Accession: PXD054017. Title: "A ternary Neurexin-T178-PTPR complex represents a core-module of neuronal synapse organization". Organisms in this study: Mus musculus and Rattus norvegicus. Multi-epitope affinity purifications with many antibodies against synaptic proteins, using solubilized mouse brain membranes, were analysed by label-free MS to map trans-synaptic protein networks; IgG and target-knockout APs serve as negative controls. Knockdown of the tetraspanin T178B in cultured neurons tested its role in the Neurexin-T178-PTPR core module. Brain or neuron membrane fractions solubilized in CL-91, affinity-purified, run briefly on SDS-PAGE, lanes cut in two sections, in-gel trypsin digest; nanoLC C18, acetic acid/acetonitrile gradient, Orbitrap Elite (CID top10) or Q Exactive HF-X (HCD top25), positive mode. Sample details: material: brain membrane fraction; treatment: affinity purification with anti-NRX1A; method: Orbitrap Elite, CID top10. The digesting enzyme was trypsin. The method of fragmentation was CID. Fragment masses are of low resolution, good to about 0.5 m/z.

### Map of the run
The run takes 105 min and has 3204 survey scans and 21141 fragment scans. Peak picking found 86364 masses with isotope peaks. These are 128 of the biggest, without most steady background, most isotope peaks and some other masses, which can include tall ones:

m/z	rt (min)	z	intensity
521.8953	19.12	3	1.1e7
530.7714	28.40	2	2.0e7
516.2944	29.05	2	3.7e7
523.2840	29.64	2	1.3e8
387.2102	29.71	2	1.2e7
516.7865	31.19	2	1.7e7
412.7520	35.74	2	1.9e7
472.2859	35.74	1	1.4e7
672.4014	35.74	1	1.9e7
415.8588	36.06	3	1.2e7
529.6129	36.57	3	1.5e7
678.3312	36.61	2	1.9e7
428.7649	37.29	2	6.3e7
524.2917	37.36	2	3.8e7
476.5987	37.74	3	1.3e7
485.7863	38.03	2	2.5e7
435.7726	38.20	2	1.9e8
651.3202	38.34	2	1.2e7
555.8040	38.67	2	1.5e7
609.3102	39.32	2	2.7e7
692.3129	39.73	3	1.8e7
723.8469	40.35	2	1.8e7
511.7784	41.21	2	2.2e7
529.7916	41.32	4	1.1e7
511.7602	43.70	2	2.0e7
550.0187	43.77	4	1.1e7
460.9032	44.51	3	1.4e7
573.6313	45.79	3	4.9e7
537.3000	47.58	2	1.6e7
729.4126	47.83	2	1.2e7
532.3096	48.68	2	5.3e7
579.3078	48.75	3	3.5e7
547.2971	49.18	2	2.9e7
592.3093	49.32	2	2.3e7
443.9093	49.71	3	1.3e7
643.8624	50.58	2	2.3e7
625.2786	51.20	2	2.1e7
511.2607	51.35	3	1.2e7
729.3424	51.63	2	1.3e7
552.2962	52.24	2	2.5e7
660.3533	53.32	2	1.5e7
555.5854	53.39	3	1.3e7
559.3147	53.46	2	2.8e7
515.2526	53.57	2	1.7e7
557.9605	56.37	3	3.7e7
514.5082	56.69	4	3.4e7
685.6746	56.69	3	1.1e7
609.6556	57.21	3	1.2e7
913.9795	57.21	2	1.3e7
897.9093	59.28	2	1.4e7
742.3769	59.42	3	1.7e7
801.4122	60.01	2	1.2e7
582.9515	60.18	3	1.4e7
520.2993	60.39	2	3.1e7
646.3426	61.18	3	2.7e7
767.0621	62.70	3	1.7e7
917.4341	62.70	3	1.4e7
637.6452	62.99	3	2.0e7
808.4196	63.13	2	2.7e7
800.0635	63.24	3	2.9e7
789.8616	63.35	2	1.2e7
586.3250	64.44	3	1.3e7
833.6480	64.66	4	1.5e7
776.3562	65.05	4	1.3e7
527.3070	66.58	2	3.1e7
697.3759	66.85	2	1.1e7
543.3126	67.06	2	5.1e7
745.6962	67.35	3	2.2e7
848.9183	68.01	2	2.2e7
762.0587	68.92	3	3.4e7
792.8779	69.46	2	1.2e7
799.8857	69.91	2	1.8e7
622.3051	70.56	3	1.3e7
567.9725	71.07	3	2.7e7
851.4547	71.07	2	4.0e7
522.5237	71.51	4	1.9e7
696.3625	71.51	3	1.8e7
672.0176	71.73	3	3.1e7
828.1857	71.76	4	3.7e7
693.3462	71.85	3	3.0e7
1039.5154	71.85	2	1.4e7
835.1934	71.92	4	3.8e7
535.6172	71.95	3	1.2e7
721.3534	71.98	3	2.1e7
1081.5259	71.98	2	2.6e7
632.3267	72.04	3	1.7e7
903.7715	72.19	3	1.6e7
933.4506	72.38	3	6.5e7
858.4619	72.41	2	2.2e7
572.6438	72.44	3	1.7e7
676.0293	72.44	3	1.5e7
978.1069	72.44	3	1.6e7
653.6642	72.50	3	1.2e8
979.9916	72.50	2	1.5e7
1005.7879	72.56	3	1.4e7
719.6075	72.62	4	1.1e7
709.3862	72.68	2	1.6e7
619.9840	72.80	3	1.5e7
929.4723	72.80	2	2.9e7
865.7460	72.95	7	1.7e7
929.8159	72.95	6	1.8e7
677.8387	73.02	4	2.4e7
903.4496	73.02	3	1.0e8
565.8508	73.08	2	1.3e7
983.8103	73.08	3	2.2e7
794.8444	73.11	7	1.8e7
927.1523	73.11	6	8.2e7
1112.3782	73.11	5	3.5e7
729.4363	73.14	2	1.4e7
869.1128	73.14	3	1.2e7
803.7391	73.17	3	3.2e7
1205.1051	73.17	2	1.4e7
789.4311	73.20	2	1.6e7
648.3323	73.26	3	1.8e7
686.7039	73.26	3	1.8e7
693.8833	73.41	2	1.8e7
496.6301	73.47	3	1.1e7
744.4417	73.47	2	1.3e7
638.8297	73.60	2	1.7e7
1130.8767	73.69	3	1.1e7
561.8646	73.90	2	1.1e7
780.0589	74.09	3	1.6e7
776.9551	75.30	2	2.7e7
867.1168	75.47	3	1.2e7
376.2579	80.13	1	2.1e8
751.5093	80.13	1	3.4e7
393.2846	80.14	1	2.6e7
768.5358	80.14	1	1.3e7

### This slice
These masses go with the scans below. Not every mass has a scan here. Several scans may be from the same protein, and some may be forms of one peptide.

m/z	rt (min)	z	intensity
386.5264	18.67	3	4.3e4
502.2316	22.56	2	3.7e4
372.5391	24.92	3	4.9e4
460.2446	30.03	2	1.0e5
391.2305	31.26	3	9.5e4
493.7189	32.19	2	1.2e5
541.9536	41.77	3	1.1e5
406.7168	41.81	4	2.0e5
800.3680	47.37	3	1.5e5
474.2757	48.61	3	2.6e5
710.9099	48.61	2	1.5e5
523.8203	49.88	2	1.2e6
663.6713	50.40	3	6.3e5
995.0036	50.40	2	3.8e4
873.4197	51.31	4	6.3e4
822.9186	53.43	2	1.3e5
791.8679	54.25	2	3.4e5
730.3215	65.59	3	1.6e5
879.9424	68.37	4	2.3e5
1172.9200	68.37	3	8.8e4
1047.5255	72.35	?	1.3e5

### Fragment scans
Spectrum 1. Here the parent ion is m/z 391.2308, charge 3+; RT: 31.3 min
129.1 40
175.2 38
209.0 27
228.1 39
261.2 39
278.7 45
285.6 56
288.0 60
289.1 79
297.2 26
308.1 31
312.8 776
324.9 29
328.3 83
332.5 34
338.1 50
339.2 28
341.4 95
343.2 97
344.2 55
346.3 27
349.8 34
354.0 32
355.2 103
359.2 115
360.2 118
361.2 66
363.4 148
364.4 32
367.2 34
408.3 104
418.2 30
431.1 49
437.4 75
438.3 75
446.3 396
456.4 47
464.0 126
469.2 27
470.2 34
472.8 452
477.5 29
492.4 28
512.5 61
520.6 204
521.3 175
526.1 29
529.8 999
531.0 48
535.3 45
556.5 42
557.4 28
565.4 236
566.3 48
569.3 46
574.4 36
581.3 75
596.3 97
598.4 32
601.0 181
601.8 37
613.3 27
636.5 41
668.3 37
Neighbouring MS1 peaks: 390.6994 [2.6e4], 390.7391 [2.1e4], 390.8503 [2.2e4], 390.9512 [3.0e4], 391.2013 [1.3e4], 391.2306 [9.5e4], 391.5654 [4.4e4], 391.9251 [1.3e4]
Call: INKEIQSALR
Assignment confidence: 99%
Other contenders: n/a
Source protein: UPF0606 protein KIAA1549 (Kiaa1549, Q68FD9)
Peak identities:
129.1 40 ?
175.2 38 y1
209.0 27 ?
228.1 39 b2
261.2 39 ?
278.7 45 ?
285.6 56 ?
288.0 60 ?
289.1 79 ?
297.2 26 ?
308.1 31 ?
312.8 776 ?
324.9 29 ?
328.3 83 a3
332.5 34 ?
338.1 50 ?
339.2 28 ?
341.4 95 ?
343.2 97 ?
344.2 55 ?
346.3 27 ?
349.8 34 ?
354.0 32 ?
355.2 103 b6-NH3²⁺ or b6-H2O²⁺
359.2 115 y3
360.2 118 ?
361.2 66 ?
363.4 148 ?
364.4 32 ?
367.2 34 ?
408.3 104 ?
418.2 30 ?
431.1 49 ?
437.4 75 ?
438.3 75 ?
446.3 396 y4
456.4 47 ?
464.0 126 ?
469.2 27 ?
470.2 34 ?
472.8 452 y8²⁺
477.5 29 ?
492.4 28 ?
512.5 61 ?
520.6 204 ?
521.3 175 ?
526.1 29 ?
529.8 999 y9²⁺
531.0 48 ?
535.3 45 ?
556.5 42 ?
557.4 28 ?
565.4 236 ?
566.3 48 ?
569.3 46 ?
574.4 36 y5
581.3 75 ?
596.3 97 ?
598.4 32 b5
601.0 181 ?
601.8 37 ?
613.3 27 ?
636.5 41 ?
668.3 37 ?

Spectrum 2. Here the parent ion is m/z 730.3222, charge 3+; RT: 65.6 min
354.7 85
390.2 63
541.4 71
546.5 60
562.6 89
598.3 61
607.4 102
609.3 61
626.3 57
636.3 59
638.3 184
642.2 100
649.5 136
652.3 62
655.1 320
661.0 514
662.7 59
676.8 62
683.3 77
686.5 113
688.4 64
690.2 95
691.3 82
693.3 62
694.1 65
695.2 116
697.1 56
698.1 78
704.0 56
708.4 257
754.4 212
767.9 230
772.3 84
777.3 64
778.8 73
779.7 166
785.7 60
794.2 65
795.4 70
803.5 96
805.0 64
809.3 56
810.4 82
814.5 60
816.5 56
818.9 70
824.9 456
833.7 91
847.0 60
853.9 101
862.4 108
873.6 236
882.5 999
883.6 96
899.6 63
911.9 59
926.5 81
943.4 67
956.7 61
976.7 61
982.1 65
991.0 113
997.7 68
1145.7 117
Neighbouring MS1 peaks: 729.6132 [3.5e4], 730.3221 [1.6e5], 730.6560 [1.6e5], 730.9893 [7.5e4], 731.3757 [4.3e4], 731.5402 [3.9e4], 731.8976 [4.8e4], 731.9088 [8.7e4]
Call: [-17.0265]-QPGC[+57.0215]DNVC[+57.0215]YDAFAPLSHVR
Assignment confidence: 99%
Other contenders: n/a
Source protein: Gap junction gamma-2 protein (Gjc2, Q8BQU6)
Peak identities:
354.7 85 y6²⁺
390.2 63 ?
541.4 71 b5
546.5 60 ?
562.6 89 ?
598.3 61 ?
607.4 102 ?
609.3 61 ?
626.3 57 ?
636.3 59 ?
638.3 184 y11²⁺ or b6-NH3
642.2 100 y16³⁺
649.5 136 ?
652.3 62 ?
655.1 320 b6
661.0 514 y17³⁺
662.7 59 ?
676.8 62 ?
683.3 77 ?
686.5 113 ?
688.4 64 ?
690.2 95 ?
691.3 82 ?
693.3 62 ?
694.1 65 ?
695.2 116 ?
697.1 56 ?
698.1 78 ?
704.0 56 ?
708.4 257 y6
754.4 212 b7
767.9 230 y13²⁺
772.3 84 ?
777.3 64 ?
778.8 73 ?
779.7 166 y7
785.7 60 ?
794.2 65 ?
795.4 70 ?
803.5 96 ?
805.0 64 ?
809.3 56 ?
810.4 82 ?
814.5 60 ?
816.5 56 ?
818.9 70 ?
824.9 456 y14²⁺
833.7 91 ?
847.0 60 ?
853.9 101 ?
862.4 108 ?
873.6 236 y15-H2O²⁺
882.5 999 y15²⁺
883.6 96 ?
899.6 63 ?
911.9 59 ?
926.5 81 y8
943.4 67 ?
956.7 61 ?
976.7 61 ?
982.1 65 ?
991.0 113 y17²⁺
997.7 68 y9
1145.7 117 ?

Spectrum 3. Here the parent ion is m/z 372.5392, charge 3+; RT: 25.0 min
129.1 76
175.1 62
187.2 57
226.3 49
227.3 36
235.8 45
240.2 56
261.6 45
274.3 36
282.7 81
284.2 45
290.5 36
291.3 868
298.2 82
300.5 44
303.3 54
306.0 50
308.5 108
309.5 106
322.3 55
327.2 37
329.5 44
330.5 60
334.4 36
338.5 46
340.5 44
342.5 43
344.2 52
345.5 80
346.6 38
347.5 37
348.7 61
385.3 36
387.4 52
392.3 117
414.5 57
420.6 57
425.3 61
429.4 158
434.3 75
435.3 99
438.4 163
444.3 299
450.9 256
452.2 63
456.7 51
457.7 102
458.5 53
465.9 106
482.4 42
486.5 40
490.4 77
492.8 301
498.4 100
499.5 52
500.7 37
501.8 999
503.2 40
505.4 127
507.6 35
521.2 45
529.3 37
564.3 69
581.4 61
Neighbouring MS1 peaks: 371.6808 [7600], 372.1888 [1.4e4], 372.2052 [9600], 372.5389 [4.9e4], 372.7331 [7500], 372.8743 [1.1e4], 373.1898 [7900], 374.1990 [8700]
Call: IDRLPETSGK
Assignment confidence: 99%
Other contenders: n/a
Source protein: Spectrin beta chain (Sptbn4, Q8VIE5)
Peak identities:
129.1 76 ?
175.1 62 ?
187.2 57 ?
226.3 49 ?
227.3 36 ?
235.8 45 ?
240.2 56 ?
261.6 45 ?
274.3 36 ?
282.7 81 ?
284.2 45 ?
290.5 36 ?
291.3 868 y3
298.2 82 b5²⁺
300.5 44 ?
303.3 54 ?
306.0 50 ?
308.5 108 ?
309.5 106 ?
322.3 55 ?
327.2 37 ?
329.5 44 ?
330.5 60 ?
334.4 36 ?
338.5 46 ?
340.5 44 ?
342.5 43 ?
344.2 52 ?
345.5 80 ?
346.6 38 ?
347.5 37 ?
348.7 61 ?
385.3 36 b3
387.4 52 ?
392.3 117 y4
414.5 57 ?
420.6 57 ?
425.3 61 ?
429.4 158 ?
434.3 75 ?
435.3 99 y8-H2O²⁺
438.4 163 ?
444.3 299 y8²⁺
450.9 256 ?
452.2 63 ?
456.7 51 ?
457.7 102 ?
458.5 53 ?
465.9 106 ?
482.4 42 ?
486.5 40 ?
490.4 77 ?
492.8 301 y9-H2O²⁺
498.4 100 b4
499.5 52 ?
500.7 37 ?
501.8 999 y9²⁺
503.2 40 ?
505.4 127 ?
507.6 35 ?
521.2 45 ?
529.3 37 ?
564.3 69 ?
581.4 61 ?

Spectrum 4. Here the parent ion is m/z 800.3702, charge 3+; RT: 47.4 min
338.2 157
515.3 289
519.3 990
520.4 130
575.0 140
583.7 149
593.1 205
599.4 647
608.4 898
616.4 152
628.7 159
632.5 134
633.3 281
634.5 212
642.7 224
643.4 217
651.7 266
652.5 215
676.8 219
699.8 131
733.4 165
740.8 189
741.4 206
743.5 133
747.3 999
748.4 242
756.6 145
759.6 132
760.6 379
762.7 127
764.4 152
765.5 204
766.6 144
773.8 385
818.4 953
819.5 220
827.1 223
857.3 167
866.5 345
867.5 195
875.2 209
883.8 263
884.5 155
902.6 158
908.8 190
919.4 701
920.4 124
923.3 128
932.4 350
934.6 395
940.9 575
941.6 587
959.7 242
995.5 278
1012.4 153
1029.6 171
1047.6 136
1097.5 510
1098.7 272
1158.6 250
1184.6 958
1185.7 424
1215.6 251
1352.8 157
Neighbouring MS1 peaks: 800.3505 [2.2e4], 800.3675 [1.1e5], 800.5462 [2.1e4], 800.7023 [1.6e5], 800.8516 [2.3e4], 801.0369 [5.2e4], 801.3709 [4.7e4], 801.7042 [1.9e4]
Call: RATQWGSFYSPAQTANNPC[+57.0215]SR
Assignment confidence: 99%
Other contenders: n/a
Source protein: UPF0606 protein KIAA1549 (Kiaa1549, Q68FD9)
Peak identities:
338.2 157 ?
515.3 289 ?
519.3 990 y4
520.4 130 y4 isotope
575.0 140 ?
583.7 149 ?
593.1 205 b10²⁺
599.4 647 ?
608.4 898 y11²⁺
616.4 152 ?
628.7 159 ?
632.5 134 b11-H2O²⁺
633.3 281 y5
634.5 212 ?
642.7 224 ?
643.4 217 b5
651.7 266 y12²⁺
652.5 215 ?
676.8 219 b12²⁺
699.8 131 ?
733.4 165 y13²⁺
740.8 189 b13²⁺
741.4 206 ?
743.5 133 ?
747.3 999 y6
748.4 242 y6 isotope
756.6 145 ?
759.6 132 ?
760.6 379 ?
762.7 127 ?
764.4 152 ?
765.5 204 ?
766.6 144 ?
773.8 385 ?
818.4 953 y7
819.5 220 y7 isotope
827.1 223 b15²⁺
857.3 167 ?
866.5 345 ?
867.5 195 ?
875.2 209 ?
883.8 263 b16²⁺
884.5 155 ?
902.6 158 ?
908.8 190 ?
919.4 701 y8
920.4 124 y8 isotope
923.3 128 ?
932.4 350 ?
934.6 395 b8
940.9 575 b17²⁺
941.6 587 ?
959.7 242 ?
995.5 278 ?
1012.4 153 ?
1029.6 171 ?
1047.6 136 y9
1097.5 510 b9
1098.7 272 b9 isotope
1158.6 250 ?
1184.6 958 b10
1185.7 424 b10 isotope
1215.6 251 y11
1352.8 157 b12

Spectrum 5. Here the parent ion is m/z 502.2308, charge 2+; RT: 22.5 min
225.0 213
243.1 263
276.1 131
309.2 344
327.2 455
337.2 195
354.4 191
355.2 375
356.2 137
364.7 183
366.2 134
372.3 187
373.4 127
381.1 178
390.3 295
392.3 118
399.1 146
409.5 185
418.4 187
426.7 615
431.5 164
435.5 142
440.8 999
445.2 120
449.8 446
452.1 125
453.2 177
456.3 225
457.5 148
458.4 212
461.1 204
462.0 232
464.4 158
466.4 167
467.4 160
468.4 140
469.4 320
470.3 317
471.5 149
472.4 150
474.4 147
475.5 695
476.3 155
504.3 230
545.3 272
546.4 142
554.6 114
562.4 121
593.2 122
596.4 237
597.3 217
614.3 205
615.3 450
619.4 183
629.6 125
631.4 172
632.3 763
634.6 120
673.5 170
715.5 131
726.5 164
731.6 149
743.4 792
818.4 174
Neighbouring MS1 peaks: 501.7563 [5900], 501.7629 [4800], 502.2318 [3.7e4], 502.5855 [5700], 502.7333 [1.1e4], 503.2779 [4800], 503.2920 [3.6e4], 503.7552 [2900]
Call: QGSVQNFHS
Assignment confidence: 99%
Other contenders: n/a
Source protein: UPF0606 protein KIAA1549 (Kiaa1549, Q68FD9)
Peak identities:
225.0 213 ?
243.1 263 y2
276.1 131 ?
309.2 344 ?
327.2 455 ?
337.2 195 ?
354.4 191 ?
355.2 375 b4-NH3
356.2 137 ?
364.7 183 ?
366.2 134 y6²⁺
372.3 187 b4
373.4 127 ?
381.1 178 ?
390.3 295 y3
392.3 118 ?
399.1 146 ?
409.5 185 ?
418.4 187 ?
426.7 615 ?
431.5 164 ?
435.5 142 ?
440.8 999 ?
445.2 120 ?
449.8 446 b8²⁺
452.1 125 ?
453.2 177 ?
456.3 225 ?
457.5 148 ?
458.4 212 ?
461.1 204 ?
462.0 232 ?
464.4 158 ?
466.4 167 ?
467.4 160 ?
468.4 140 ?
469.4 320 ?
470.3 317 ?
471.5 149 ?
472.4 150 ?
474.4 147 ?
475.5 695 ?
476.3 155 ?
504.3 230 y4
545.3 272 ?
546.4 142 ?
554.6 114 ?
562.4 121 ?
593.2 122 ?
596.4 237 ?
597.3 217 ?
614.3 205 b6
615.3 450 ?
619.4 183 ?
629.6 125 ?
631.4 172 ?
632.3 763 y5
634.6 120 ?
673.5 170 ?
715.5 131 ?
726.5 164 ?
731.6 149 ?
743.4 792 b7-H2O
818.4 174 y7

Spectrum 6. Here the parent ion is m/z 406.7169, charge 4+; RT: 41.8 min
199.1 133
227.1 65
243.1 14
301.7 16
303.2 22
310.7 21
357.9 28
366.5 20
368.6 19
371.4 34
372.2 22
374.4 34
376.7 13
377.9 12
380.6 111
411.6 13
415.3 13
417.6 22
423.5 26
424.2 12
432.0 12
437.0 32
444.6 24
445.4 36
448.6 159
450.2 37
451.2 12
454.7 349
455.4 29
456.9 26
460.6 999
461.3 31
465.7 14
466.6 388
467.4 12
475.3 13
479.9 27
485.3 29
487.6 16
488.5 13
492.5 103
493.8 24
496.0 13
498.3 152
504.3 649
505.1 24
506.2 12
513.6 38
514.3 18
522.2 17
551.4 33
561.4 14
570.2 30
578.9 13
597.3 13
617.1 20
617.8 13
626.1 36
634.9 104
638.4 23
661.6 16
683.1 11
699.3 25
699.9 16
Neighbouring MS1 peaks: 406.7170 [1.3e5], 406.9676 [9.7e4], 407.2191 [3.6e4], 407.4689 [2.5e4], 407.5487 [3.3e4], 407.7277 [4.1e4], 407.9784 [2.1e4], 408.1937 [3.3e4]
Call: LLEEIHNHSTFVGK
Assignment confidence: 99%
Other contenders: n/a
Source protein: Gap junction gamma-2 protein (Gjc2, Q8BQU6) (or a close relative)
Peak identities:
199.1 133 a2
227.1 65 b2
243.1 14 ?
301.7 16 ?
303.2 22 y3
310.7 21 ?
357.9 28 ?
366.5 20 ?
368.6 19 ?
371.4 34 ?
372.2 22 ?
374.4 34 ?
376.7 13 ?
377.9 12 ?
380.6 111 y10³⁺
411.6 13 ?
415.3 13 ?
417.6 22 ?
423.5 26 ?
424.2 12 ?
432.0 12 ?
437.0 32 ?
444.6 24 ?
445.4 36 y8²⁺
448.6 159 ?
450.2 37 y4
451.2 12 y4 isotope
454.7 349 ?
455.4 29 ?
456.9 26 ?
460.6 999 ?
461.3 31 ?
465.7 14 ?
466.6 388 y12³⁺
467.4 12 ?
475.3 13 ?
479.9 27 ?
485.3 29 b4
487.6 16 ?
488.5 13 ?
492.5 103 ?
493.8 24 ?
496.0 13 ?
498.3 152 y13-H2O³⁺
504.3 649 y13³⁺
505.1 24 ?
506.2 12 ?
513.6 38 ?
514.3 18 ?
522.2 17 ?
551.4 33 y5
561.4 14 ?
570.2 30 ?
578.9 13 ?
597.3 13 ?
617.1 20 ?
617.8 13 ?
626.1 36 ?
634.9 104 y11²⁺
638.4 23 y6
661.6 16 ?
683.1 11 ?
699.3 25 y12²⁺
699.9 16 ?

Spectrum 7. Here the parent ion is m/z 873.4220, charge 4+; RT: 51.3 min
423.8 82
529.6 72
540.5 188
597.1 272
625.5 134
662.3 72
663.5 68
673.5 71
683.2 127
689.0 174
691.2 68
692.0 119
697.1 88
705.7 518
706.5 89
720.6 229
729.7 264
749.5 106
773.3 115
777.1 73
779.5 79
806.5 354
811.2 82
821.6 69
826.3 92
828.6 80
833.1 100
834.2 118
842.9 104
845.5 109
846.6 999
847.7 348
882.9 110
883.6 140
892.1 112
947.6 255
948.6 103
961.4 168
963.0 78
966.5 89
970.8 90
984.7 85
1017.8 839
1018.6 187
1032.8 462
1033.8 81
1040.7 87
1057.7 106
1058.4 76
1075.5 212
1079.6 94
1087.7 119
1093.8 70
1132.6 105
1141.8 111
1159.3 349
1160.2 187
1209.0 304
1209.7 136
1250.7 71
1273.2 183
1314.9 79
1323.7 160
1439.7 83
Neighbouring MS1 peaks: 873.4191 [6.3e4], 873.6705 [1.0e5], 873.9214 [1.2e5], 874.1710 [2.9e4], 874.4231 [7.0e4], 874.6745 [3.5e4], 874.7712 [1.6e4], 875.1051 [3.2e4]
Call: RPPGVHNSAYIGC[+57.0215]PSDPDLPADVQTPSSTELGR
Assignment confidence: 90%
Other contenders: n/a
Source protein: UPF0606 protein KIAA1549 (Kiaa1549, Q68FD9)
Peak identities:
423.8 82 ?
529.6 72 ?
540.5 188 b10²⁺
597.1 272 ?
625.5 134 b12²⁺
662.3 72 y6
663.5 68 ?
673.5 71 ?
683.2 127 ?
689.0 174 ?
691.2 68 ?
692.0 119 ?
697.1 88 ?
705.7 518 b13²⁺
706.5 89 ?
720.6 229 ?
729.7 264 y14²⁺
749.5 106 y7
773.3 115 b22³⁺
777.1 73 ?
779.5 79 ?
806.5 354 b23³⁺
811.2 82 ?
821.6 69 ?
826.3 92 ?
828.6 80 b8-NH3 or y8-H2O
833.1 100 ?
834.2 118 ?
842.9 104 ?
845.5 109 b8
846.6 999 y8
847.7 348 y8 isotope
882.9 110 ?
883.6 140 ?
892.1 112 y17²⁺
947.6 255 y9
948.6 103 y9 isotope
961.4 168 b18²⁺
963.0 78 ?
966.5 89 ?
970.8 90 ?
984.7 85 ?
1017.8 839 b19²⁺
1018.6 187 ?
1032.8 462 y20-H2O²⁺
1033.8 81 ?
1040.7 87 ?
1057.7 106 ?
1058.4 76 ?
1075.5 212 y10
1079.6 94 b10
1087.7 119 ?
1093.8 70 ?
1132.6 105 ?
1141.8 111 ?
1159.3 349 b22²⁺
1160.2 187 ?
1209.0 304 b23²⁺
1209.7 136 ?
1250.7 71 ?
1273.2 183 ?
1314.9 79 ?
1323.7 160 ?
1439.7 83 y14-H2O

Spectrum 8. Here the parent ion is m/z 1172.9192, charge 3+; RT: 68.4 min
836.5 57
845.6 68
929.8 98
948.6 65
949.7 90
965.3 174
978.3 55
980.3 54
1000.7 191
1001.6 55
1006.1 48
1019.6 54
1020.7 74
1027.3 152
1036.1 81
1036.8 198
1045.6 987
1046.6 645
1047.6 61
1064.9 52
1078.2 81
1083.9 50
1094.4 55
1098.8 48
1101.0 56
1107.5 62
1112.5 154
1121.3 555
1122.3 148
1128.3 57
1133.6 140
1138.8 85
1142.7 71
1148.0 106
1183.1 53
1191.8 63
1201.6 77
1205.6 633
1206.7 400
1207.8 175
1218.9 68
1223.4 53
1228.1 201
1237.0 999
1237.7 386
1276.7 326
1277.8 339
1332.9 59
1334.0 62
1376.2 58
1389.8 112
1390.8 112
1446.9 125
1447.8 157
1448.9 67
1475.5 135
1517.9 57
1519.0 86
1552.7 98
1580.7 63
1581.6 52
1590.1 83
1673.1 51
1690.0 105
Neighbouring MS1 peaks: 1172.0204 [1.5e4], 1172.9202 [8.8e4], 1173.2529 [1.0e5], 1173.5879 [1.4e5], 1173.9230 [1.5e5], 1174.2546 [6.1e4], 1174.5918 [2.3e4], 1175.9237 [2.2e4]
Call: GASAAGPGPTPRPPPC[+57.0215]AFPAAAAGLAC[+57.0215]PPDYSLVVR
Assignment confidence: 90%
Other contenders: n/a
Source protein: Gap junction gamma-2 protein (Gjc2, Q8BQU6)
Peak identities:
836.5 57 ?
845.6 68 b18²⁺
929.8 98 b20²⁺
948.6 65 y8
949.7 90 ?
965.3 174 b21²⁺
978.3 55 ?
980.3 54 ?
1000.7 191 b22²⁺
1001.6 55 ?
1006.1 48 ?
1019.6 54 ?
1020.7 74 b12
1027.3 152 b23-H2O²⁺
1036.1 81 b23²⁺
1036.8 198 ?
1045.6 987 y9
1046.6 645 y9 isotope
1047.6 61 ?
1064.9 52 ?
1078.2 81 ?
1083.9 50 ?
1094.4 55 ?
1098.8 48 ?
1101.0 56 ?
1107.5 62 ?
1112.5 154 ?
1121.3 555 b25²⁺
1122.3 148 ?
1128.3 57 ?
1133.6 140 ?
1138.8 85 ?
1142.7 71 ?
1148.0 106 ?
1183.1 53 ?
1191.8 63 y23-H2O²⁺
1201.6 77 ?
1205.6 633 y10
1206.7 400 y10 isotope
1207.8 175 ?
1218.9 68 ?
1223.4 53 ?
1228.1 201 ?
1237.0 999 b27²⁺
1237.7 386 ?
1276.7 326 y11
1277.8 339 ?
1332.9 59 ?
1334.0 62 ?
1376.2 58 ?
1389.8 112 y12
1390.8 112 ?
1446.9 125 y13
1447.8 157 ?
1448.9 67 ?
1475.5 135 ?
1517.9 57 y14
1519.0 86 ?
1552.7 98 ?
1580.7 63 ?
1581.6 52 ?
1590.1 83 ?
1673.1 51 ?
1690.0 105 b18

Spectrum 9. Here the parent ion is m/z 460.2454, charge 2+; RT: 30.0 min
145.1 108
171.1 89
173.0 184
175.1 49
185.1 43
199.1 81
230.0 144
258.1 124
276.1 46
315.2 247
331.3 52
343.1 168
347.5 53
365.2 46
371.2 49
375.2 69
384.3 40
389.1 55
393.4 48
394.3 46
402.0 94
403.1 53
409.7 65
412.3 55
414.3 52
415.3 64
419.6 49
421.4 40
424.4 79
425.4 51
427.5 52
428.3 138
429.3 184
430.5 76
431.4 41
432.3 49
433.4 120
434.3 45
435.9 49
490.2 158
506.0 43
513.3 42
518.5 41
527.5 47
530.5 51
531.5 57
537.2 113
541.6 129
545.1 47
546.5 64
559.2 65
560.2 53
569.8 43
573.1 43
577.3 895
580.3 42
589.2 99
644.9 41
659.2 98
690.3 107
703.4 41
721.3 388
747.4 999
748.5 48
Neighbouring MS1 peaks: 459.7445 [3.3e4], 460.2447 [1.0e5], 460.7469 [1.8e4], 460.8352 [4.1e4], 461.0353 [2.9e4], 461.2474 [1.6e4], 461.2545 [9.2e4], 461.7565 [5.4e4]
Call: TAGLSDSIR
Assignment confidence: 99%
Other contenders: n/a
Source protein: Dendrin (Ddn, Q80TS7)
Peak identities:
145.1 108 a2
171.1 89 ?
173.0 184 b2
175.1 49 y1
185.1 43 ?
199.1 81 ?
230.0 144 b3
258.1 124 ?
276.1 46 ?
315.2 247 a4
331.3 52 ?
343.1 168 b4
347.5 53 ?
365.2 46 ?
371.2 49 ?
375.2 69 y3
384.3 40 ?
389.1 55 ?
393.4 48 ?
394.3 46 ?
402.0 94 ?
403.1 53 ?
409.7 65 ?
412.3 55 ?
414.3 52 ?
415.3 64 ?
419.6 49 ?
421.4 40 ?
424.4 79 ?
425.4 51 ?
427.5 52 ?
428.3 138 ?
429.3 184 ?
430.5 76 ?
431.4 41 ?
432.3 49 ?
433.4 120 ?
434.3 45 ?
435.9 49 ?
490.2 158 y4
506.0 43 ?
513.3 42 ?
518.5 41 ?
527.5 47 ?
530.5 51 ?
531.5 57 ?
537.2 113 ?
541.6 129 ?
545.1 47 ?
546.5 64 ?
559.2 65 ?
560.2 53 ?
569.8 43 ?
573.1 43 ?
577.3 895 y5
580.3 42 ?
589.2 99 ?
644.9 41 ?
659.2 98 ?
690.3 107 y6
703.4 41 ?
721.3 388 ?
747.4 999 y7
748.5 48 y7 isotope

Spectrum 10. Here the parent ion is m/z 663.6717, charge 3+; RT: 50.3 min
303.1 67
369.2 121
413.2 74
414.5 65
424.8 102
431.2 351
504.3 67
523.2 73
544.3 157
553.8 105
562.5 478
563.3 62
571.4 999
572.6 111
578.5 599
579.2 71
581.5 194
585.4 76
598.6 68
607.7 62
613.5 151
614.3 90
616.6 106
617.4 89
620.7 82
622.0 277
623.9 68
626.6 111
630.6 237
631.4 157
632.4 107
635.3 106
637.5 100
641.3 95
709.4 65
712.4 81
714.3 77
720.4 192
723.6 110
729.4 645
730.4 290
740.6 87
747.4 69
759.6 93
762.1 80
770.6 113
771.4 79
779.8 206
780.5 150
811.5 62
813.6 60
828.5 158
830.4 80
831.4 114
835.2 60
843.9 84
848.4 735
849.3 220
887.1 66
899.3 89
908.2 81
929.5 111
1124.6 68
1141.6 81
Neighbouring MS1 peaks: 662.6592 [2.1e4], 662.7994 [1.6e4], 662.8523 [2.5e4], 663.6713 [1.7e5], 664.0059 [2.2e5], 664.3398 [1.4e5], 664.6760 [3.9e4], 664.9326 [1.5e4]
Call: TDKLDFQPDTVANIQQR
Assignment confidence: 99%
Other contenders: n/a
Source protein: UPF0606 protein KIAA1549 (Kiaa1549, Q68FD9)
Peak identities:
303.1 67 y2
369.2 121 ?
413.2 74 y3-H2O
414.5 65 ?
424.8 102 b7²⁺
431.2 351 y3
504.3 67 ?
523.2 73 ?
544.3 157 y4
553.8 105 ?
562.5 478 y10-H2O²⁺
563.3 62 ?
571.4 999 y10²⁺
572.6 111 ?
578.5 599 ?
579.2 71 ?
581.5 194 b10²⁺
585.4 76 ?
598.6 68 ?
607.7 62 ?
613.5 151 ?
614.3 90 ?
616.6 106 ?
617.4 89 ?
620.7 82 ?
622.0 277 b11-H2O²⁺
623.9 68 ?
626.6 111 ?
630.6 237 ?
631.4 157 ?
632.4 107 ?
635.3 106 y11²⁺
637.5 100 ?
641.3 95 y5-NH3
709.4 65 y12²⁺
712.4 81 y6-NH3
714.3 77 b13-H2O²⁺
720.4 192 b6
723.6 110 b13²⁺
729.4 645 y6
730.4 290 y6 isotope
740.6 87 ?
747.4 69 ?
759.6 93 ?
762.1 80 ?
770.6 113 ?
771.4 79 ?
779.8 206 b14²⁺
780.5 150 ?
811.5 62 y7-NH3
813.6 60 ?
828.5 158 y7
830.4 80 b7-H2O
831.4 114 ?
835.2 60 ?
843.9 84 b15²⁺
848.4 735 b7
849.3 220 b7 isotope
887.1 66 y15²⁺
899.3 89 ?
908.2 81 b16²⁺
929.5 111 y8
1124.6 68 y10-NH3
1141.6 81 y10

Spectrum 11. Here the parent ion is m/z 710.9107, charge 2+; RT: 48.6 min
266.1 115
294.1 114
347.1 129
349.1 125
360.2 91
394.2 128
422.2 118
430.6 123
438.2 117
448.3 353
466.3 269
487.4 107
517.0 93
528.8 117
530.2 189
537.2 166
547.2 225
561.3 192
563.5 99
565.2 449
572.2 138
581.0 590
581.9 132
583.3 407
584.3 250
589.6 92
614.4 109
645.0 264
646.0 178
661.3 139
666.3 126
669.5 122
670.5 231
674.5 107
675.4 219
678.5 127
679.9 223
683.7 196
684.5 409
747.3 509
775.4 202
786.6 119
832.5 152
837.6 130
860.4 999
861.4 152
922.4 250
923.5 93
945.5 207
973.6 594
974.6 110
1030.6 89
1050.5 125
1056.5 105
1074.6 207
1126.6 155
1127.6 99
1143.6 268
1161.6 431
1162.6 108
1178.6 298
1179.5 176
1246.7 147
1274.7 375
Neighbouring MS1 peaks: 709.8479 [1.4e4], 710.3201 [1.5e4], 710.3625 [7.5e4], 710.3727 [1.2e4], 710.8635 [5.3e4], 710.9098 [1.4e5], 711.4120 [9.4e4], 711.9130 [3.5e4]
Call: RAVQEYIITSIK
Assignment confidence: 99%
Other contenders: n/a
Source protein: UPF0606 protein KIAA1549 (Kiaa1549, Q68FD9)
Peak identities:
266.1 115 ?
294.1 114 ?
347.1 129 y3
349.1 125 ?
360.2 91 ?
394.2 128 ?
422.2 118 ?
430.6 123 ?
438.2 117 b4-NH3
448.3 353 y4
466.3 269 ?
487.4 107 ?
517.0 93 ?
528.8 117 ?
530.2 189 ?
537.2 166 ?
547.2 225 ?
561.3 192 y5
563.5 99 ?
565.2 449 ?
572.2 138 ?
581.0 590 ?
581.9 132 ?
583.3 407 ?
584.3 250 b5
589.6 92 ?
614.4 109 ?
645.0 264 ?
646.0 178 ?
661.3 139 ?
666.3 126 ?
669.5 122 ?
670.5 231 ?
674.5 107 y6
675.4 219 ?
678.5 127 ?
679.9 223 ?
683.7 196 ?
684.5 409 ?
747.3 509 b6
775.4 202 ?
786.6 119 ?
832.5 152 ?
837.6 130 y7
860.4 999 b7
861.4 152 b7 isotope
922.4 250 ?
923.5 93 ?
945.5 207 a8
973.6 594 b8
974.6 110 b8 isotope
1030.6 89 ?
1050.5 125 ?
1056.5 105 b9-H2O
1074.6 207 b9
1126.6 155 ?
1127.6 99 ?
1143.6 268 b10-H2O
1161.6 431 b10
1162.6 108 b10 isotope
1178.6 298 ?
1179.5 176 ?
1246.7 147 y11-H2O or a11
1274.7 375 b11

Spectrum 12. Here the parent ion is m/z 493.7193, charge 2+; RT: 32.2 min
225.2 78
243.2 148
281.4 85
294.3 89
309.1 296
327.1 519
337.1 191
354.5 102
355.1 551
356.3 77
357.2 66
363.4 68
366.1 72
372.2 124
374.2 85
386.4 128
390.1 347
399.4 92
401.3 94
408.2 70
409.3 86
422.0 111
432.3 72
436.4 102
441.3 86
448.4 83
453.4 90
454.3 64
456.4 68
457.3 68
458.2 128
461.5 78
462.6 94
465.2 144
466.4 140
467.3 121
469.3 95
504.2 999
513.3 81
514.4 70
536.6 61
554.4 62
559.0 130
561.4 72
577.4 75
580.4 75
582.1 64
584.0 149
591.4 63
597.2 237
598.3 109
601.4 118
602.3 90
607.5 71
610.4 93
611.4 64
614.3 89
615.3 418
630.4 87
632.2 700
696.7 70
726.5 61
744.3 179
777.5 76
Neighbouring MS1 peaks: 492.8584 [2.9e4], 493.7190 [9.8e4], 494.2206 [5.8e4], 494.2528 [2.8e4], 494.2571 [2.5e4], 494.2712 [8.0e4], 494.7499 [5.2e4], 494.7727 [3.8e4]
Compared with scan 5, the neutral mass is about 17.02 Da lighter. Recurring here: that scan's y2, y3, y4, y5 and y6²⁺. Moved by the same mass: scan 5's b4 to 355.1, b6 to 597.2.
Call: [-17.0265]-QGSVQNFHS
Assignment confidence: 99%
Other contenders: n/a
Source protein: UPF0606 protein KIAA1549 (Kiaa1549, Q68FD9)
Peak identities:
225.2 78 y2-H2O
243.2 148 y2
281.4 85 ?
294.3 89 ?
309.1 296 ?
327.1 519 ?
337.1 191 b4-H2O
354.5 102 ?
355.1 551 b4
356.3 77 b4 isotope
357.2 66 ?
363.4 68 ?
366.1 72 y6²⁺
372.2 124 y3-H2O
374.2 85 ?
386.4 128 ?
390.1 347 y3
399.4 92 ?
401.3 94 ?
408.2 70 ?
409.3 86 ?
422.0 111 ?
432.3 72 ?
436.4 102 ?
441.3 86 ?
448.4 83 ?
453.4 90 ?
454.3 64 ?
456.4 68 ?
457.3 68 ?
458.2 128 ?
461.5 78 ?
462.6 94 ?
465.2 144 b5-H2O
466.4 140 ?
467.3 121 ?
469.3 95 ?
504.2 999 y4
513.3 81 ?
514.4 70 ?
536.6 61 ?
554.4 62 ?
559.0 130 ?
561.4 72 ?
577.4 75 ?
580.4 75 ?
582.1 64 ?
584.0 149 ?
591.4 63 ?
597.2 237 b6
598.3 109 b6 isotope
601.4 118 ?
602.3 90 ?
607.5 71 ?
610.4 93 ?
611.4 64 ?
614.3 89 ?
615.3 418 ?
630.4 87 ?
632.2 700 y5
696.7 70 ?
726.5 61 ?
744.3 179 b7
777.5 76 ?

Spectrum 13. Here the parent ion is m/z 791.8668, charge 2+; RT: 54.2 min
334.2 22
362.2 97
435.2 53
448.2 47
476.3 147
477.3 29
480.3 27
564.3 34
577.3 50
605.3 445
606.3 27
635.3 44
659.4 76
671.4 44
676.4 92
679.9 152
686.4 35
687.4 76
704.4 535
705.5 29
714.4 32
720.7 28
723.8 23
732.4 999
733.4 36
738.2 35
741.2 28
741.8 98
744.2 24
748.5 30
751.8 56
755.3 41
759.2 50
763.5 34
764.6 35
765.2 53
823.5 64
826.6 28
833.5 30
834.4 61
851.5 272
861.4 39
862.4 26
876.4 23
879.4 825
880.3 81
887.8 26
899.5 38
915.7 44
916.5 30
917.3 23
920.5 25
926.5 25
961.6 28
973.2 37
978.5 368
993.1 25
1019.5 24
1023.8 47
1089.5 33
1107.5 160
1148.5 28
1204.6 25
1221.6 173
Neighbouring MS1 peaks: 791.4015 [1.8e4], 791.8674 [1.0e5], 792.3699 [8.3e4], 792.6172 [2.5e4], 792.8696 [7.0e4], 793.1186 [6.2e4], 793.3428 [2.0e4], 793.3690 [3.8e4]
Call: [-17.0265]-QLHNEVFPAEMER
Assignment confidence: 99%
Other contenders: n/a
Source protein: UPF0606 protein KIAA1549 (Kiaa1549, Q68FD9)
Peak identities:
334.2 22 a3
362.2 97 b3
435.2 53 y3
448.2 47 a4
476.3 147 b4
477.3 29 b4 isotope
480.3 27 ?
564.3 34 y4
577.3 50 a5
605.3 445 b5
606.3 27 b5 isotope
635.3 44 y5
659.4 76 ?
671.4 44 ?
676.4 92 a6
679.9 152 y11²⁺
686.4 35 b6-H2O
687.4 76 b6-NH3
704.4 535 b6
705.5 29 b6 isotope
714.4 32 y6-H2O
720.7 28 ?
723.8 23 ?
732.4 999 y6
733.4 36 y6 isotope
738.2 35 ?
741.2 28 ?
741.8 98 ?
744.2 24 ?
748.5 30 ?
751.8 56 ?
755.3 41 ?
759.2 50 ?
763.5 34 ?
764.6 35 ?
765.2 53 ?
823.5 64 a7
826.6 28 ?
833.5 30 b7-H2O
834.4 61 b7-NH3
851.5 272 b7
861.4 39 y7-H2O
862.4 26 ?
876.4 23 ?
879.4 825 y7
880.3 81 y7 isotope
887.8 26 ?
899.5 38 ?
915.7 44 ?
916.5 30 ?
917.3 23 ?
920.5 25 a8
926.5 25 ?
961.6 28 y8-NH3
973.2 37 ?
978.5 368 y8
993.1 25 ?
1019.5 24 b9
1023.8 47 ?
1089.5 33 y9-H2O
1107.5 160 y9
1148.5 28 b10
1204.6 25 y10-NH3
1221.6 173 y10

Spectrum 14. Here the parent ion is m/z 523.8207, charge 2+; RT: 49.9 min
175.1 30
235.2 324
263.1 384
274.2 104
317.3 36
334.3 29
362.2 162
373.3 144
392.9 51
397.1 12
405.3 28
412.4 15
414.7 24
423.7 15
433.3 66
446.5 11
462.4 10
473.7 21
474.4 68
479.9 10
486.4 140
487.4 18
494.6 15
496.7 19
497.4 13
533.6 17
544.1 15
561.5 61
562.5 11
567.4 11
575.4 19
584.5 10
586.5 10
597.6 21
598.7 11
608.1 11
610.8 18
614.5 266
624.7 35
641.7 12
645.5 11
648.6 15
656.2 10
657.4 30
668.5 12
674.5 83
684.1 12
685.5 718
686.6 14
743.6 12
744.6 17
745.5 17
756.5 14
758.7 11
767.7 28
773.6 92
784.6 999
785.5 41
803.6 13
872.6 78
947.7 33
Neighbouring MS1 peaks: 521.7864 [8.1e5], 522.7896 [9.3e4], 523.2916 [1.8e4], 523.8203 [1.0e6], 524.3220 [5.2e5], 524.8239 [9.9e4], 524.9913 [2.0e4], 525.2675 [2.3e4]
Call: VYVAQLVVR
Assignment confidence: 99%
Other contenders: n/a
Source protein: Gap junction gamma-2 protein (Gjc2, Q8BQU6)
Peak identities:
175.1 30 y1
235.2 324 a2
263.1 384 b2
274.2 104 y2
317.3 36 ?
334.3 29 a3
362.2 162 b3
373.3 144 y3
392.9 51 y7²⁺
397.1 12 ?
405.3 28 a4
412.4 15 ?
414.7 24 ?
423.7 15 ?
433.3 66 b4
446.5 11 ?
462.4 10 ?
473.7 21 ?
474.4 68 y8²⁺
479.9 10 ?
486.4 140 y4
487.4 18 y4 isotope
494.6 15 ?
496.7 19 ?
497.4 13 ?
533.6 17 ?
544.1 15 ?
561.5 61 b5
562.5 11 b5 isotope
567.4 11 ?
575.4 19 ?
584.5 10 ?
586.5 10 ?
597.6 21 ?
598.7 11 ?
608.1 11 ?
610.8 18 ?
614.5 266 y5
624.7 35 ?
641.7 12 ?
645.5 11 ?
648.6 15 ?
656.2 10 ?
657.4 30 b6-NH3
668.5 12 ?
674.5 83 b6
684.1 12 ?
685.5 718 y6
686.6 14 y6 isotope
743.6 12 ?
744.6 17 ?
745.5 17 ?
756.5 14 ?
758.7 11 ?
767.7 28 y7-NH3
773.6 92 b7
784.6 999 y7
785.5 41 y7 isotope
803.6 13 ?
872.6 78 b8
947.7 33 y8

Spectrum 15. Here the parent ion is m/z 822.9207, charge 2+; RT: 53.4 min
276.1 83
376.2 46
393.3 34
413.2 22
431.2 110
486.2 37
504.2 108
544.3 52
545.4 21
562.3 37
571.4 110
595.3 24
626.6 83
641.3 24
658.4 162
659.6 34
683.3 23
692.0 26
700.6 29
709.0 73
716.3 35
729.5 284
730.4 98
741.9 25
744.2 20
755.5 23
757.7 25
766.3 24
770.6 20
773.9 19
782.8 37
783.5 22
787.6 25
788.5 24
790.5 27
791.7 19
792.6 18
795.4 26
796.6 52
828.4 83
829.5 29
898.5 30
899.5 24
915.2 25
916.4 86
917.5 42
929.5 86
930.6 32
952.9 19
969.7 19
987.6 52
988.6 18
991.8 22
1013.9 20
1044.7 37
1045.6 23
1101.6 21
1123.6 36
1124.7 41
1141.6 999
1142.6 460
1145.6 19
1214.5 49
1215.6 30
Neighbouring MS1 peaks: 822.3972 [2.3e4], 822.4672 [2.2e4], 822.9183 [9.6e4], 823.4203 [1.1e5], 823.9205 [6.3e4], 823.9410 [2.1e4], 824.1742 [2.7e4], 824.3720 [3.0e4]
Against scan 10, the neutral mass is about 344.17 Da lighter. Recurring here: scan 10's y3, y4, y6, y7, y8, y10, y10²⁺ and y12²⁺. Moved by the same mass: scan 10's b6 to 376.2 (b3 here), b7 to 504.2 (b4 here).
Call: LDFQPDTVANIQQR
Assignment confidence: 99%
Other contenders: n/a
Source protein: UPF0606 protein KIAA1549 (Kiaa1549, Q68FD9)
Peak identities:
276.1 83 ?
376.2 46 b3
393.3 34 ?
413.2 22 y3-H2O
431.2 110 y3
486.2 37 b4-H2O
504.2 108 b4
544.3 52 y4
545.4 21 y4 isotope
562.3 37 ?
571.4 110 y10²⁺
595.3 24 ?
626.6 83 y11-H2O²⁺
641.3 24 y5-NH3
658.4 162 y5
659.6 34 y5 isotope
683.3 23 ?
692.0 26 ?
700.6 29 ?
709.0 73 y12²⁺
716.3 35 b6
729.5 284 y6
730.4 98 y6 isotope
741.9 25 ?
744.2 20 ?
755.5 23 ?
757.7 25 ?
766.3 24 ?
770.6 20 ?
773.9 19 ?
782.8 37 ?
783.5 22 ?
787.6 25 ?
788.5 24 ?
790.5 27 ?
791.7 19 ?
792.6 18 ?
795.4 26 ?
796.6 52 ?
828.4 83 y7
829.5 29 y7 isotope
898.5 30 b8-H2O
899.5 24 ?
915.2 25 ?
916.4 86 b8
917.5 42 b8 isotope
929.5 86 y8
930.6 32 y8 isotope
952.9 19 ?
969.7 19 ?
987.6 52 b9
988.6 18 b9 isotope
991.8 22 ?
1013.9 20 ?
1044.7 37 y9
1045.6 23 y9 isotope
1101.6 21 b10
1123.6 36 y10-H2O
1124.7 41 y10-NH3
1141.6 999 y10
1142.6 460 y10 isotope
1145.6 19 ?
1214.5 49 b11
1215.6 30 b11 isotope

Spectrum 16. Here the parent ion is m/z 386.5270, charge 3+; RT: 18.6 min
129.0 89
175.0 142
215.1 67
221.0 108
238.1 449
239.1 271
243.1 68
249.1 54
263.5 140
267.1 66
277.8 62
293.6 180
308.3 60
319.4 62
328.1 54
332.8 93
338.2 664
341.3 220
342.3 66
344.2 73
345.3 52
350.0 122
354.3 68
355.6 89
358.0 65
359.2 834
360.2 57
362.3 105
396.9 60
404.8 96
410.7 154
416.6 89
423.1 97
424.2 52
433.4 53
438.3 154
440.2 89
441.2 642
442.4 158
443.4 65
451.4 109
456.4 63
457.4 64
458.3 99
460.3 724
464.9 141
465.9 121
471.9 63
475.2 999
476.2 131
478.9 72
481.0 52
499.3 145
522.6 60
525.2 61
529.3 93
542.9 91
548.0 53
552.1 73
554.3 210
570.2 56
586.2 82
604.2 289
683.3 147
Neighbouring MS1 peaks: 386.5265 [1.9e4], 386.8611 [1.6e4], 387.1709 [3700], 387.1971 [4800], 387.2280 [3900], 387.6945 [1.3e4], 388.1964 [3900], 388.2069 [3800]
Call: KM[+15.9949]AQELYMK
Assignment confidence: 95%
Other contenders: n/a
Source protein: Eukaryotic translation initiation factor 3 subunit B (Eif3b, Q8JZQ9)
Peak identities:
129.0 89 ?
175.0 142 ?
215.1 67 ?
221.0 108 y3²⁺
238.1 449 b4²⁺
239.1 271 ?
243.1 68 ?
249.1 54 ?
263.5 140 ?
267.1 66 ?
277.8 62 y4²⁺
293.6 180 b5-H2O²⁺
308.3 60 ?
319.4 62 ?
328.1 54 ?
332.8 93 ?
338.2 664 ?
341.3 220 ?
342.3 66 ?
344.2 73 ?
345.3 52 ?
350.0 122 ?
354.3 68 ?
355.6 89 ?
358.0 65 ?
359.2 834 b6²⁺
360.2 57 ?
362.3 105 ?
396.9 60 ?
404.8 96 ?
410.7 154 ?
416.6 89 ?
423.1 97 ?
424.2 52 ?
433.4 53 ?
438.3 154 ?
440.2 89 ?
441.2 642 y3
442.4 158 ?
443.4 65 ?
451.4 109 ?
456.4 63 ?
457.4 64 ?
458.3 99 ?
460.3 724 ?
464.9 141 ?
465.9 121 ?
471.9 63 ?
475.2 999 b4
476.2 131 b4 isotope
478.9 72 ?
481.0 52 ?
499.3 145 ?
522.6 60 ?
525.2 61 ?
529.3 93 ?
542.9 91 ?
548.0 53 ?
552.1 73 ?
554.3 210 y4
570.2 56 ?
586.2 82 b5-H2O
604.2 289 b5
683.3 147 y5

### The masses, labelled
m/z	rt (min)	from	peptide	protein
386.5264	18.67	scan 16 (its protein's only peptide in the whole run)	KM[+15.9949]AQELYMK	Eif3b (rests on one peptide)
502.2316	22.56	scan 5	QGSVQNFHS	Kiaa1549
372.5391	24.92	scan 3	IDRLPETSGK	Sptbn4
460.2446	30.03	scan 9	TAGLSDSIR	Ddn
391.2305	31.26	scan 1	INKEIQSALR	Kiaa1549
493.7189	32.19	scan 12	[-17.0265]-QGSVQNFHS	Kiaa1549
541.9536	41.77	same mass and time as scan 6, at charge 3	LLEEIHNHSTFVGK	Gjc2 (or a close relative)
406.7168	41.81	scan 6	LLEEIHNHSTFVGK	Gjc2 (or a close relative)
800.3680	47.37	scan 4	RATQWGSFYSPAQTANNPC[+57.0215]SR	Kiaa1549
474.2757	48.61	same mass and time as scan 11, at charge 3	RAVQEYIITSIK	Kiaa1549
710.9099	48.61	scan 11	RAVQEYIITSIK	Kiaa1549
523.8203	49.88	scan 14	VYVAQLVVR	Gjc2
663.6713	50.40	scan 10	TDKLDFQPDTVANIQQR	Kiaa1549
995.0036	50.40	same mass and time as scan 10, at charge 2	TDKLDFQPDTVANIQQR	Kiaa1549
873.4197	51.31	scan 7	RPPGVHNSAYIGC[+57.0215]PSDPDLPADVQTPSSTELGR	Kiaa1549
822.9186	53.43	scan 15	LDFQPDTVANIQQR	Kiaa1549
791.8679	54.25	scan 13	[-17.0265]-QLHNEVFPAEMER	Kiaa1549
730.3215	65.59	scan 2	[-17.0265]-QPGC[+57.0215]DNVC[+57.0215]YDAFAPLSHVR	Gjc2
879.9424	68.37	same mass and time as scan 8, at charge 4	GASAAGPGPTPRPPPC[+57.0215]AFPAAAAGLAC[+57.0215]PPDYSLVVR	Gjc2
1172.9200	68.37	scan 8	GASAAGPGPTPRPPPC[+57.0215]AFPAAAAGLAC[+57.0215]PPDYSLVVR	Gjc2
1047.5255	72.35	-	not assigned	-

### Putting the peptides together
- Scans 1, 4, 5, 7, 10, 11, 12, 13 and 15: 8 peptides of UPF0606 protein KIAA1549 (Kiaa1549, Q68FD9). These scans cover residues 954-965, 1171-1183, 1315-1331, 1503-1512, 1619-1651, 1719-1739 and 1932-1940 of its 1940 residues.
- Scans 2, 6, 8 and 14: 4 peptides of Gap junction gamma-2 protein (Gjc2, Q8BQU6). These scans cover residues 12-25, 60-78, 211-219 and 302-337 of its 440 residues. 1 of the peptides could also come from a close relative.